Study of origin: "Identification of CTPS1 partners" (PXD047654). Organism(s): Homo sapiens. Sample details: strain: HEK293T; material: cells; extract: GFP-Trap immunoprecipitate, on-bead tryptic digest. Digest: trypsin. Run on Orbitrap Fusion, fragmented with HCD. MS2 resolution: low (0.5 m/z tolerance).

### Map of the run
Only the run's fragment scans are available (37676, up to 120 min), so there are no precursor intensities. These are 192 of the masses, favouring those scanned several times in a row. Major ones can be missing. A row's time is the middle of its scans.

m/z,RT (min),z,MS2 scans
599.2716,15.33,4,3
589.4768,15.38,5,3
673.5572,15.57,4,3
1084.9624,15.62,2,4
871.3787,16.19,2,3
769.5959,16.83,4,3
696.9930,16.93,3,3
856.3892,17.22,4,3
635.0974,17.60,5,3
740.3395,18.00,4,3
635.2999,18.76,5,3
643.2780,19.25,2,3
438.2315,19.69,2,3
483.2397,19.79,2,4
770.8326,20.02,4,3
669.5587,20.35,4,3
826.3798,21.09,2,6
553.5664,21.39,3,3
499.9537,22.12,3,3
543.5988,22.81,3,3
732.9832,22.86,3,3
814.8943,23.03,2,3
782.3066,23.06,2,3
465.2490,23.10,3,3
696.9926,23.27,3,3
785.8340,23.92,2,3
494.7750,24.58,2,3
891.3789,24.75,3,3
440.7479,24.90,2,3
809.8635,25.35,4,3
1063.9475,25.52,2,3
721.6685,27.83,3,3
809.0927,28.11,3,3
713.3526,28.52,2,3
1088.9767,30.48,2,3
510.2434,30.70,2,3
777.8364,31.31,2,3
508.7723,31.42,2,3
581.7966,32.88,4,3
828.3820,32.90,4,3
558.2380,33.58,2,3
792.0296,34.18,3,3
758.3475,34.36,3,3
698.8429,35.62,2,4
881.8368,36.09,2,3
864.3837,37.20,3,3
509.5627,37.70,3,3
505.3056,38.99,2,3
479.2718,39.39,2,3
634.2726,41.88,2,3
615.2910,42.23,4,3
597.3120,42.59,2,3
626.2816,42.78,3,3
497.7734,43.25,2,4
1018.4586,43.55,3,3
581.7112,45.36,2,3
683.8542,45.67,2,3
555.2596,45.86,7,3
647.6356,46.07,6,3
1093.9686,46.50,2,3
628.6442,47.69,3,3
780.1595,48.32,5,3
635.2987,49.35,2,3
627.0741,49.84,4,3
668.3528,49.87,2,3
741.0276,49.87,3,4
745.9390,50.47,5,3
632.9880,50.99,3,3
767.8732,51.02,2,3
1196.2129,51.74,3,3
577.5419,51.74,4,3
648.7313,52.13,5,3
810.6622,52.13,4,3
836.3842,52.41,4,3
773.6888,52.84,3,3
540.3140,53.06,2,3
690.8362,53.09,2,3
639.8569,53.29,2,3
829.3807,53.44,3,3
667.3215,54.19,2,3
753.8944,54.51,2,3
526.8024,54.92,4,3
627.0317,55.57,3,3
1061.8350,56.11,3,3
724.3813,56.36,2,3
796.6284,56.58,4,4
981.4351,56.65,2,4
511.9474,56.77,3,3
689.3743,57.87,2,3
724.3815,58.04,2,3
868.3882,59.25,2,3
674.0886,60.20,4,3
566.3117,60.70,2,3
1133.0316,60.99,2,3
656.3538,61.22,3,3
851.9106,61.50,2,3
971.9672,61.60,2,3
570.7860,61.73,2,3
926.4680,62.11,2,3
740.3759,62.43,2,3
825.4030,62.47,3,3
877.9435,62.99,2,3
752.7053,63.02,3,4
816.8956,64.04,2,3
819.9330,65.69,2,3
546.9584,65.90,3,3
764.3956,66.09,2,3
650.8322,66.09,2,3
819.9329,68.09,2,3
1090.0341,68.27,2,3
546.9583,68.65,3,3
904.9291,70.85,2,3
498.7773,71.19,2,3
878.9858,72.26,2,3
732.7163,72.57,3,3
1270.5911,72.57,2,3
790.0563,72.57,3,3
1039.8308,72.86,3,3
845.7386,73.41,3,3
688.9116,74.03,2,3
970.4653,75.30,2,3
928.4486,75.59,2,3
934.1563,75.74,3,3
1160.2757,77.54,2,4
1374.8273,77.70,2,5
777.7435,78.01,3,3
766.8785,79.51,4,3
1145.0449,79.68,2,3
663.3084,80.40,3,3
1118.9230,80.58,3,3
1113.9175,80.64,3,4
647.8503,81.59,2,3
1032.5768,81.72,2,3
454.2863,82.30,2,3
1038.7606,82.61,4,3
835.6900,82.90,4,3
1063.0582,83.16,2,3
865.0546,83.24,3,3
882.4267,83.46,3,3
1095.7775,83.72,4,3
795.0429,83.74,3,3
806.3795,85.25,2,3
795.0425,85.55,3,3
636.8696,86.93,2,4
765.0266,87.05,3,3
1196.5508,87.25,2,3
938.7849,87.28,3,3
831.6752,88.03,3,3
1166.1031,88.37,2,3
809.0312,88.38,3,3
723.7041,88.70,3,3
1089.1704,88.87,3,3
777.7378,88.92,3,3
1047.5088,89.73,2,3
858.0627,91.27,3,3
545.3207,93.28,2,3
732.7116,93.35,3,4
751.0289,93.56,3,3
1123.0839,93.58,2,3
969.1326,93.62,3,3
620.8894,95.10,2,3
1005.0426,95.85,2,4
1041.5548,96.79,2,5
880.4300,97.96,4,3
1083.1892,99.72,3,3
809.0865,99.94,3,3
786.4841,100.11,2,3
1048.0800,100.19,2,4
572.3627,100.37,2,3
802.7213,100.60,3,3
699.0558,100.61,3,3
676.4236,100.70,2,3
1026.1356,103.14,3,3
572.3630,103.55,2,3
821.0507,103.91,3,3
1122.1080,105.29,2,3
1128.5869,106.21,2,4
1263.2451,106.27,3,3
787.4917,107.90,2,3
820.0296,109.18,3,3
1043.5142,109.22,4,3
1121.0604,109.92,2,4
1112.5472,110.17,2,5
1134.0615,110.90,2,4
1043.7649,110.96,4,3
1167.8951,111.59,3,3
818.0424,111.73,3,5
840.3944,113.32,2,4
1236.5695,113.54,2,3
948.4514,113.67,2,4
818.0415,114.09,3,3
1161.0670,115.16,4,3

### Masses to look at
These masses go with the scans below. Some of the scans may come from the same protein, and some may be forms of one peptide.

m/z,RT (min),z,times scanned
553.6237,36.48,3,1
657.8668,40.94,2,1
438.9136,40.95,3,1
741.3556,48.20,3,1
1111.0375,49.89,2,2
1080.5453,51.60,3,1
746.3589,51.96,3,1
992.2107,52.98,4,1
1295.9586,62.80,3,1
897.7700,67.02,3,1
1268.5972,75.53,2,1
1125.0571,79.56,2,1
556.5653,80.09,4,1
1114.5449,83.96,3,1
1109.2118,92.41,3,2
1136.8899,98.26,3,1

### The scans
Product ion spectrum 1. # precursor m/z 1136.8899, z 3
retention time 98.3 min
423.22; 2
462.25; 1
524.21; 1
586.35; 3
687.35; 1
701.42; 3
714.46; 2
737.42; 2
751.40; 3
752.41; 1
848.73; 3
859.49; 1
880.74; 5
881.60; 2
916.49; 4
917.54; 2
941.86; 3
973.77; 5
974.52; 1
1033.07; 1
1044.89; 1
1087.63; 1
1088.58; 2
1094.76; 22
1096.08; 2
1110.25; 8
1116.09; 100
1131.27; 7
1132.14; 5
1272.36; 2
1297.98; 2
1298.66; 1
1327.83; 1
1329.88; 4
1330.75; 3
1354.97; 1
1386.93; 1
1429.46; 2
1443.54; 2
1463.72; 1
Ions assigned: 751.40 [y6], 880.74 [y15^2], 973.77 [y17^2], 848.73 [b22^3], 1329.88 [b23^2], 1131.27 [p-H2O^3], 752.41 [y6+i]
ID: FEM[Oxidation]EQNLRQGVDADINGLRQVLDNLTM[Oxidation]EK - 0.90

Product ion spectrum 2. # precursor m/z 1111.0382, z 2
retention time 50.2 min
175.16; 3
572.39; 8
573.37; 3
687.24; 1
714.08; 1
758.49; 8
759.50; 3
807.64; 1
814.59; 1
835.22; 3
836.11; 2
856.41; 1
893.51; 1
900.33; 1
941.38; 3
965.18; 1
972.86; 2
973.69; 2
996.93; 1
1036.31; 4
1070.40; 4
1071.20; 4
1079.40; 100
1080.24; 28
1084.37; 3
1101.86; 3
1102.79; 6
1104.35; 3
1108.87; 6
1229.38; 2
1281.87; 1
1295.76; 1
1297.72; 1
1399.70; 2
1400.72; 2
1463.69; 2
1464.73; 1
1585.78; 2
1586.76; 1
Ions assigned: 175.16 [y1], 572.39 [y5], 758.49 [y7], 835.22 [y15^2], 1463.69 [b12], 1295.76 [y12-H2O], 1102.79 [p-NH3^2], 573.37 [y5+i], 759.50 [y7+i], 1464.73 [b12+i]
ID: FEM[Oxidation]EQNLRQGVDADINGLR - 0.90

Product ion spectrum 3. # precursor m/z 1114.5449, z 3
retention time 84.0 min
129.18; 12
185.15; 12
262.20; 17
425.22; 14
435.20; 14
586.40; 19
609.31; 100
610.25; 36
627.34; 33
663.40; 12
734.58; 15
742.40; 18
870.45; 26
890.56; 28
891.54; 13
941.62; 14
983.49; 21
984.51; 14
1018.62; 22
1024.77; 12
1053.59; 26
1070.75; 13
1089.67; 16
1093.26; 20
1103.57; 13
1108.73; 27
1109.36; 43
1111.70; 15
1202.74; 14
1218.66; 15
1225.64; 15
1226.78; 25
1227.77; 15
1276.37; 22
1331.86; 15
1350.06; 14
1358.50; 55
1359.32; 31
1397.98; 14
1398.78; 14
Ions assigned: 262.20 [y2], 425.22 [y3], 627.34 [y4], 742.40 [y5], 870.45 [y6], 983.49 [y7], 1111.70 [y8], 1225.64 [y9], 734.58 [y11^2], 941.62 [y15^2], 1070.75 [y17^2], 1226.78 [y20^2], 1276.37 [y21^2], 1397.98 [y23^2], 1053.59 [y26^3], 185.15 [b2], 435.20 [b4], 663.40 [b6], 890.56 [b8], 1018.62 [b9], 1089.67 [b10], 1202.74 [b11], 1331.86 [b12], 1358.50 [b24^2], 129.18 [y1-H2O], 609.31 [y4-H2O], 1108.73 [p-H2O^3], 610.25 [y4-H2O+i], 891.54 [b8+i], 984.51 [y7+i]
ID: LASYLDKVQALEEANNDLENKIQDW[Oxidation]YDK - 0.90

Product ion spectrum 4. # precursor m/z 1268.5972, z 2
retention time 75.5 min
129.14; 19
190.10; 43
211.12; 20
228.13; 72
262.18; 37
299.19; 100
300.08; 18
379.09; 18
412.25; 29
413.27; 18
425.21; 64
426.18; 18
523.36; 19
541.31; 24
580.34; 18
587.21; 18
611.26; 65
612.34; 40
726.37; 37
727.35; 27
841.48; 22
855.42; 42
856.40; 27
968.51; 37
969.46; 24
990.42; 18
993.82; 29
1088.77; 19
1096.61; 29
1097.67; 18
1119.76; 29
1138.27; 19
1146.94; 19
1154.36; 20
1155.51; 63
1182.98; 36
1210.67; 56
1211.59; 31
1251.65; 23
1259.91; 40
Ions assigned: 262.18 [y2], 425.21 [y3], 611.26 [y4], 726.37 [y5], 968.51 [y7], 1096.61 [y8], 1210.67 [y9], 1119.76 [y18^2], 1155.51 [y19^2], 228.13 [b2], 299.19 [b3], 412.25 [b4], 541.31 [b5], 969.46 [b9], 1138.27 [b19^2], 129.14 [y1-H2O], 211.12 [b2-NH3], 523.36 [b5-H2O], 841.48 [y13^2 or b15^2], 855.42 [b8 or y6], 1259.91 [p-H2O^2], 426.18 [y3+i], 1097.67 [y8+i], 1211.59 [y9+i]
ID: VQALEEANNDLENKIQ[Deamidated]DWYDK - 0.95

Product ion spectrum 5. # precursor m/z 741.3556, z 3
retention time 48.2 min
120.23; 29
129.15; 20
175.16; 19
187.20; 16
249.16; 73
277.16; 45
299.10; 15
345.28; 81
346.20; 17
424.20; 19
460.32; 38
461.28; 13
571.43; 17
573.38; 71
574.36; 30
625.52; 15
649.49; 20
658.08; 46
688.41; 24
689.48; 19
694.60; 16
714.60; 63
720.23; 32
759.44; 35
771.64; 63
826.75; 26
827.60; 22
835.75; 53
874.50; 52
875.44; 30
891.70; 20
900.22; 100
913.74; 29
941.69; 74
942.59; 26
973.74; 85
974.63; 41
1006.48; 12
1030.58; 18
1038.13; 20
Ions assigned: 175.16 [y1], 345.28 [y3], 460.32 [y4], 573.38 [y5], 688.41 [y6], 759.44 [y7], 874.50 [y8], 1030.58 [y10], 658.08 [y12^2], 714.60 [y13^2], 771.64 [y14^2], 835.75 [y15^2], 900.22 [y16^2], 973.74 [y17^2], 1038.13 [y18^2], 277.16 [b2], 424.20 [b3], 625.52 [b10^2], 249.16 [a2], 461.28 [y4+i], 574.36 [y5+i], 875.44 [y8+i]
ID: FEM[Oxidation]EQNLRQGVDADIN[Deamidated]GLR - 0.95

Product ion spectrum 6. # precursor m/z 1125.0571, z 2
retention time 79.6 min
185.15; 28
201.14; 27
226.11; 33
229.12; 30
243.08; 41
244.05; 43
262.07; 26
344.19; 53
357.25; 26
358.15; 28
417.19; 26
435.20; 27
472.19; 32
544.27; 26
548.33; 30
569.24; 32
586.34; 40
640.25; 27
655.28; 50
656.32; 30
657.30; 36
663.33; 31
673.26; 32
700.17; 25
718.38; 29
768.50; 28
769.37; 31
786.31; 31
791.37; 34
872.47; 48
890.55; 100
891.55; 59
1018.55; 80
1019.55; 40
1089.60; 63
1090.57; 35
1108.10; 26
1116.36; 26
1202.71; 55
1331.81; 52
Against scan 3, this peptide measures about 1092.51 Da lighter. Recurring here: scan 3's b2, b4, b6, b8, b9, b10, b11 and b12.
Ions assigned: 262.07 [y2], 718.38 [y6], 185.15 [b2], 435.20 [b4], 548.33 [b5], 663.33 [b6], 791.37 [b7], 890.55 [b8], 1018.55 [b9], 1089.60 [b10], 1202.71 [b11], 1331.81 [b12], 357.25 [y3-H2O], 358.15 [y3-NH3], 417.19 [b4-H2O], 872.47 [b8-H2O], 244.05 [a3 or y2-H2O], 1116.36 [p-H2O^2], 891.55 [b8+i], 1019.55 [b9+i], 1090.57 [b10+i]
ID: LASYLDKVQALEEANNDLEN - 0.90

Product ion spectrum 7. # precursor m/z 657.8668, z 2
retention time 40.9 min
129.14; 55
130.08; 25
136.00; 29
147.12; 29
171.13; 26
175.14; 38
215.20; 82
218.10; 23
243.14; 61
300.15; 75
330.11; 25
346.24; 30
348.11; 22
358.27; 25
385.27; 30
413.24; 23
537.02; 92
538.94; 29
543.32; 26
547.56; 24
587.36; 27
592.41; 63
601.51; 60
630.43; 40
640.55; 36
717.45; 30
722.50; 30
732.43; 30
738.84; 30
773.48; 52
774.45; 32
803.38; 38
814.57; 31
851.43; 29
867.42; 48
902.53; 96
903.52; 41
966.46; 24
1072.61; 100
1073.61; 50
Ions assigned: 147.12 [y1], 218.10 [y2], 346.24 [y3], 587.36 [y5], 330.11 [y6^2], 773.48 [y7], 902.53 [y8], 1072.61 [y10], 537.02 [y10^2], 601.51 [y11^2], 243.14 [b2], 300.15 [b3], 413.24 [b4], 129.14 [y1-H2O], 215.20 [a2], 385.27 [a4], 774.45 [y7+i], 903.52 [y8+i], 1073.61 [y10+i]
ID: LEGLEDALQKAK - 0.99

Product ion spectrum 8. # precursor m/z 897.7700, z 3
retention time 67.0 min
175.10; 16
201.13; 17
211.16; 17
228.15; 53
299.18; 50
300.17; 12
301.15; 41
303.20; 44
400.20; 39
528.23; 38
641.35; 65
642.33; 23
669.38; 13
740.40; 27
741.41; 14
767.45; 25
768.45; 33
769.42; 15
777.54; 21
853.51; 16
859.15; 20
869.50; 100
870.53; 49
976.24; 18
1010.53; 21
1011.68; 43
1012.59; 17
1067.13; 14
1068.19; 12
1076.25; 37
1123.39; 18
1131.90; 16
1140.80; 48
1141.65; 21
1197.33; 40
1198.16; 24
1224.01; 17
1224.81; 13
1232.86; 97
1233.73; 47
Against scan 4, the neutral mass is about 155.11 Da heavier. Recurring here: scan 4's b2 and b3. Moved by the same mass, divided by the ion's charge: that scan's y7 to 1123.39 (y8 here), y18^2 to 1197.33 (y19^2 here), y19^2 to 1232.86 (y20^2 here).
Ions assigned: 303.20 [y2], 767.45 [y5], 1010.53 [y7], 1123.39 [y8], 976.24 [y15^2], 1011.68 [y16^2], 1076.25 [y17^2], 1140.80 [y18^2], 1197.33 [y19^2], 1232.86 [y20^2], 228.15 [b2], 299.18 [b3], 1067.13 [y17-H2O^2], 211.16 [b2-NH3]
ID: VQALEEANNDLENKIQDWYDK[Formyl]K - 0.85; else VQALEEANNDLENKIQDWYDKK[Formyl] - 0.05
The fragments leave the site open.

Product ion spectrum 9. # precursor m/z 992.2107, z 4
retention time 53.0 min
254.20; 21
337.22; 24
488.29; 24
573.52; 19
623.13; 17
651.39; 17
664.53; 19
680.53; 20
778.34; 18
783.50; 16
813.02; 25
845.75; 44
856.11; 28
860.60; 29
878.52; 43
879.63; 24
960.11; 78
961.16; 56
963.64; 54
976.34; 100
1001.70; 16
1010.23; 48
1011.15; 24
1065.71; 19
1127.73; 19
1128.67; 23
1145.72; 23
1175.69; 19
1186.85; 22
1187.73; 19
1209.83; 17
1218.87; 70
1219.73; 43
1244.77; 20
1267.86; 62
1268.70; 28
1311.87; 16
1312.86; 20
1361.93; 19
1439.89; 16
Ions assigned: 488.29 [y4], 1010.23 [y17^2], 1267.86 [y22^2], 845.75 [y22^3], 1361.93 [y24^2], 1439.89 [y26^2], 680.53 [b6], 878.52 [b8], 1145.72 [b11], 573.52 [b11^2], 1244.77 [b12], 623.13 [b12^2], 1209.83 [b23^2], 1065.71 [y18-H2O^2], 1312.86 [y24-H3PO4^2], 860.60 [b8-H2O], 1128.67 [b11-NH3], 963.64 [a9], 813.02 [y21^3 or y22-H3PO4^3], 960.11 [y26^3 or y27-H3PO4^3], 1127.73 [b11-H2O or b32-H3PO4^3], 1175.69 [y20^2 or y9], 1218.87 [y21^2 or y22-H3PO4^2], 879.63 [b8+i]
ID: TPPRDLPTIPGVTSPSSDEPPM[Oxidation]EASQSHLRNS[Phospho]PEDK - 0.55; else TPPRDLPTIPGVTSPSSDEPPM[Oxidation]EASQS[Phospho]HLRNSPEDK - 0.15; else TPPRDLPTIPGVTSPSSDEPPM[Oxidation]EAS[Phospho]QSHLRNSPEDK - 0.10; else something unlisted - 0.20
The fragments leave the site open.

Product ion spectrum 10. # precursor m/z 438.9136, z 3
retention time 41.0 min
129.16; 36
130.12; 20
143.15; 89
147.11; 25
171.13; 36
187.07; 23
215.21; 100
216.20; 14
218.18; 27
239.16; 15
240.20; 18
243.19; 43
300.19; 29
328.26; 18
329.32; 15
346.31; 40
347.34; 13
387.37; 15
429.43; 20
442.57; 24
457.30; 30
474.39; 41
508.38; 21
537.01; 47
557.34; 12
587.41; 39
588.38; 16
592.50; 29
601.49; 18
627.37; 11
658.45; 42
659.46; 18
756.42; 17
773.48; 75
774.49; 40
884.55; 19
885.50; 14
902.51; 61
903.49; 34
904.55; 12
Same neutral mass as scan 7, at another charge and at about the same time. Recurring here: scan 7's y1, y2, y3, y5, y7, y8, y10^2 and y11^2.
Ions assigned: 147.11 [y1], 218.18 [y2], 346.31 [y3], 474.39 [y4], 587.41 [y5], 658.45 [y6], 773.48 [y7], 387.37 [y7^2], 902.51 [y8], 508.38 [y9^2], 537.01 [y10^2], 601.49 [y11^2], 243.19 [b2], 300.19 [b3], 129.16 [y1-H2O], 328.26 [y3-H2O], 457.30 [y4-NH3], 756.42 [y7-NH3], 884.55 [y8-H2O], 592.50 [y11-H2O^2], 215.21 [a2], 588.38 [y5+i], 659.46 [y6+i], 774.49 [y7+i], 903.49 [y8+i]
ID: LEGLEDALQKAK - 0.99

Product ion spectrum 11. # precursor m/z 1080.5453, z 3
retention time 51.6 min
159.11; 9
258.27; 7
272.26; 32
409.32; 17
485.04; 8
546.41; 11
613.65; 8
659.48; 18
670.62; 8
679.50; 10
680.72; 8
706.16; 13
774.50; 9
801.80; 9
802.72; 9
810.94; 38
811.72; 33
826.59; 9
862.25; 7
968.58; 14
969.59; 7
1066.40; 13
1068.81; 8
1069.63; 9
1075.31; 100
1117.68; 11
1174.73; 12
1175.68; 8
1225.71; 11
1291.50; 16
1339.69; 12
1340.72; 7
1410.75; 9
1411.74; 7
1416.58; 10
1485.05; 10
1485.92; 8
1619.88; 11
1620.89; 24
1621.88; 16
Ions assigned: 1069.63 [y11], 1225.71 [y12], 613.65 [y12^2], 659.48 [b6], 1339.69 [b12], 670.62 [b12^2], 1410.75 [b13], 706.16 [b13^2], 1291.50 [b25^2], 826.59 [y8-H2O], 159.11 [imm. W], 1411.74 [b13+i]
ID: GHQHQAWGSRPPAAECATQRAPGSVVELLGK as its M+1 isotope - 0.20; else GHQHQAWGSRPPAAECATQ[Deamidated]RAPGSVVELLGK - 0.10; else GHQ[Deamidated]HQAWGSRPPAAECATQRAPGSVVELLGK - 0.05; else GHQHQ[Deamidated]AWGSRPPAAECATQRAPGSVVELLGK - 0.05; else something unlisted - 0.60

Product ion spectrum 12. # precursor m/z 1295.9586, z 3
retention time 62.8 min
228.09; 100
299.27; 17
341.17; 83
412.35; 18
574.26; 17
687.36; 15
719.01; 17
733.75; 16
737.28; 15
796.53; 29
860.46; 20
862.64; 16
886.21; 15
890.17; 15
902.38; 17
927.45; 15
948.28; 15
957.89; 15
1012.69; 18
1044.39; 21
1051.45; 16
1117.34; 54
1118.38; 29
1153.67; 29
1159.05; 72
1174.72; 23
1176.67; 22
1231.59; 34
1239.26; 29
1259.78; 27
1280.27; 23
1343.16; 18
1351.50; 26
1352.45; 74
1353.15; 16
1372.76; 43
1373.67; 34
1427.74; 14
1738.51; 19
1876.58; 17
Ions assigned: 574.26 [y5], 860.46 [y8], 1372.76 [y13], 1117.34 [y21^2], 1259.78 [y24^2], 1351.50 [y26^2], 228.09 [b2], 341.17 [b3], 412.35 [b4], 1373.67 [y13+i]
ID: LNLAPAATTSNEPSGNNPPTHLSLDPTNAENTASQSPR as its M+1 isotope - 0.25; else LNLAPAATTSNEPSGNNPPTHLSLDPTN[Deamidated]AENTASQSPR - 0.25; else LNLAPAATTSNEPSGNN[Deamidated]PPTHLSLDPTNAENTASQSPR - 0.15; else LNLAPAATTSNEPSGN[Deamidated]NPPTHLSLDPTNAENTASQSPR - 0.10; else something unlisted - 0.25

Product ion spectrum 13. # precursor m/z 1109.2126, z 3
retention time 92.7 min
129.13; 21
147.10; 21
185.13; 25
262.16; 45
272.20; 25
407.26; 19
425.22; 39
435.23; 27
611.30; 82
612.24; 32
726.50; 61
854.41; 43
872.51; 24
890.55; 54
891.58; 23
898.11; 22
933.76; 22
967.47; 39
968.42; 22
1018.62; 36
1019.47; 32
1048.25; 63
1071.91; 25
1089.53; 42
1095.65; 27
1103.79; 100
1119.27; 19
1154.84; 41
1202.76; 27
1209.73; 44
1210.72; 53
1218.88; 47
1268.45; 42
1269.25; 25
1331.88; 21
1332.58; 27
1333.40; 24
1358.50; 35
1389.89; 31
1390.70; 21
Against scan 3, this peptide measures about 16.00 Da lighter. Recurring here: scan 3's b8, b9, b10, b11, b12, b24^2, y2 and y3. Shifted by that mass: scan 3's y4 to 611.30, y6 to 854.41, y7 to 967.47, y8 to 1095.65, y9 to 1209.73.
Ions assigned: 147.10 [y1], 262.16 [y2], 425.22 [y3], 611.30 [y4], 854.41 [y6], 967.47 [y7], 1095.65 [y8], 1209.73 [y9], 898.11 [y14^2], 933.76 [y15^2], 1119.27 [y18^2], 1154.84 [y19^2], 1218.88 [y20^2], 1268.45 [y21^2], 1332.58 [y22^2], 1389.89 [y23^2], 1048.25 [y26^3], 1071.91 [y27^3], 185.13 [b2], 272.20 [b3], 435.23 [b4], 890.55 [b8], 1018.62 [b9], 1089.53 [b10], 1202.76 [b11], 1331.88 [b12], 1358.50 [b24^2], 129.13 [y1-H2O], 872.51 [b8-H2O], 407.26 [y3-H2O or a4], 726.50 [y5 or y11^2], 612.24 [y4+i], 891.58 [b8+i], 968.42 [y7+i]
ID: LASYLDKVQALEEANNDLENKIQDWYDK - 0.99

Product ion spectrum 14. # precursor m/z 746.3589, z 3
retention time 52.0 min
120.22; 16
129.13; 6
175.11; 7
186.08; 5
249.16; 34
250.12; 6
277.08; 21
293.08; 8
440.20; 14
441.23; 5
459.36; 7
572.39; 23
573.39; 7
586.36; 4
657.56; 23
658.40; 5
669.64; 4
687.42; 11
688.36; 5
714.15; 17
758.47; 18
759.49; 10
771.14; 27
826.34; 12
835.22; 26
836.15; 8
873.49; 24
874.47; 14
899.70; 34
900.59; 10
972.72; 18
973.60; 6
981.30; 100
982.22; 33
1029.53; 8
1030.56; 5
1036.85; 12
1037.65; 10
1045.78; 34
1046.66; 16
Against scan 2, the neutral mass is about 15.99 Da heavier. Shared peaks include that scan's y1, y5, y7 and y15^2.
Ions assigned: 175.11 [y1], 459.36 [y4], 572.39 [y5], 687.42 [y6], 758.47 [y7], 873.49 [y8], 1029.53 [y10], 657.56 [y12^2], 714.15 [y13^2], 771.14 [y14^2], 835.22 [y15^2], 899.70 [y16^2], 981.30 [y17^2], 1045.78 [y18^2], 277.08 [b2], 440.20 [b3], 249.16 [a2], 573.39 [y5+i], 688.36 [y6+i], 759.49 [y7+i], 874.47 [y8+i], 1030.56 [y10+i]
ID: FEM[Dioxidation]EQNLRQGVDADINGLR - 0.90

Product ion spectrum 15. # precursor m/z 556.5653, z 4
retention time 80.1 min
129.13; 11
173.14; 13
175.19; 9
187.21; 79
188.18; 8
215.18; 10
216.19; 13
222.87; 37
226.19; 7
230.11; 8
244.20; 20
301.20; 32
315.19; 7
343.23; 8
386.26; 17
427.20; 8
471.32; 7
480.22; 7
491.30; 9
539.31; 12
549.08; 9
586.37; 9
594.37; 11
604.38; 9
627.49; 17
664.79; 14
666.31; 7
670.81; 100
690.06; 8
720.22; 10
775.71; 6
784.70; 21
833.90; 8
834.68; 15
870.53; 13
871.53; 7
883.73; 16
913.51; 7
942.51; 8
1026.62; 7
Ions assigned: 244.20 [y2], 480.22 [y4], 627.49 [y5], 870.53 [y7], 549.08 [y9^2], 720.22 [y12^2], 784.70 [y13^2], 833.90 [y14^2], 594.37 [y15^3], 670.81 [y18^3], 215.18 [b2], 222.87 [b5^2], 913.51 [b9], 129.13 [y1-H2O], 226.19 [y2-H2O], 775.71 [y13-H2O^2], 539.31 [b6-H2O], 187.21 [a2], 301.20 [a4], 871.53 [y7+i]
ID: TIGGDLVEKVDLIDKFVHPK - 0.99

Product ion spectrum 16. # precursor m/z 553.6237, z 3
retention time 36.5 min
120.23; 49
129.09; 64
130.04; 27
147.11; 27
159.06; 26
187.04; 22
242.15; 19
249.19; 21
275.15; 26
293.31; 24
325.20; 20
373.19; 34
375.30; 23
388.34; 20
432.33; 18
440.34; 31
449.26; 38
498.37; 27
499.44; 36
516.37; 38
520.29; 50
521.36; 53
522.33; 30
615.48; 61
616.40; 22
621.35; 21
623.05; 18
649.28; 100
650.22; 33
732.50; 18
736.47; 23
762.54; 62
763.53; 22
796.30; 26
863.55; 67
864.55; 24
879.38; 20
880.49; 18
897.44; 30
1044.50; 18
Ions assigned: 147.11 [y1], 275.15 [y2], 388.34 [y3], 516.37 [y4], 615.48 [y5], 762.54 [y6], 863.55 [y7], 432.33 [y7^2], 373.19 [b3], 187.04 [b3^2], 520.29 [b4], 649.28 [b5], 325.20 [b5^2], 796.30 [b6], 897.44 [b7], 449.26 [b7^2], 1044.50 [b8], 498.37 [y4-H2O], 879.38 [b7-H2O], 440.34 [b7-H2O^2], 129.09 [a1 or y1-H2O], 120.23 [imm. F], 616.40 [y5+i], 650.22 [b5+i], 763.53 [y6+i], 864.55 [y7+i]
ID: RTDM[Oxidation]EFTFVQLKK - 0.99

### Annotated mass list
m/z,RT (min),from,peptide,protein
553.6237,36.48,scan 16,RTDM[Oxidation]EFTFVQLKK,"KRT80 (or a close relative), a contaminant"
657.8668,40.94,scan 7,LEGLEDALQKAK,"KRT6C (or a close relative), a contaminant"
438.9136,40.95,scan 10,LEGLEDALQKAK,"KRT6C (or a close relative), a contaminant"
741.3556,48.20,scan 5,FEM[Oxidation]EQNLRQGVDADIN[Deamidated]GLR,"KRT9 (or a close relative), a contaminant"
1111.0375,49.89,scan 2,FEM[Oxidation]EQNLRQGVDADINGLR,"KRT9 (or a close relative), a contaminant"
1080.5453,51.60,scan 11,GHQHQAWGSRPPAAECATQRAPGSVVELLGK as its M+1 isotope (only a guess),"FARS2, if the peptide is right"
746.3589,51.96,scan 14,FEM[Dioxidation]EQNLRQGVDADINGLR,"KRT9 (or a close relative), a contaminant"
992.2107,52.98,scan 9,TPPRDLPTIPGVTSPSSDEPPM[Oxidation]EASQSHLRNS[Phospho]PEDK (uncertain),"EIF4EBP1, if the peptide is right"
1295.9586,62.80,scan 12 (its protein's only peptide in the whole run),LNLAPAATTSNEPSGNNPPTHLSLDPTNAENTASQSPR as its M+1 isotope (only a guess),"DAXX, if the peptide is right (rests on one peptide)"
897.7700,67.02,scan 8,VQALEEANNDLENKIQDWYDK[Formyl]K (site uncertain),"KRT9 (or a close relative), a contaminant"
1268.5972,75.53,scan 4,VQALEEANNDLENKIQ[Deamidated]DWYDK,"KRT9 (or a close relative), a contaminant"
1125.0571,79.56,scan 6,LASYLDKVQALEEANNDLEN,"KRT9 (or a close relative), a contaminant"
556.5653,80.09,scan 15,TIGGDLVEKVDLIDKFVHPK,FARS2
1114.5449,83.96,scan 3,LASYLDKVQALEEANNDLENKIQDW[Oxidation]YDK,"KRT9 (or a close relative), a contaminant"
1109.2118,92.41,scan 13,LASYLDKVQALEEANNDLENKIQDWYDK,"KRT9 (or a close relative), a contaminant"
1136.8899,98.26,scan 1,FEM[Oxidation]EQNLRQGVDADINGLRQVLDNLTM[Oxidation]EK,"KRT9 (or a close relative), a contaminant"

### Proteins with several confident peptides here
- Scans 1, 2, 3, 4, 5, 6, 8, 13 and 14: 6 peptides of Keratin, type I cytoskeletal 9 (KRT9, P35527), a common contaminant. These scans cover residues 164-192 and 243-271 of its 623 residues.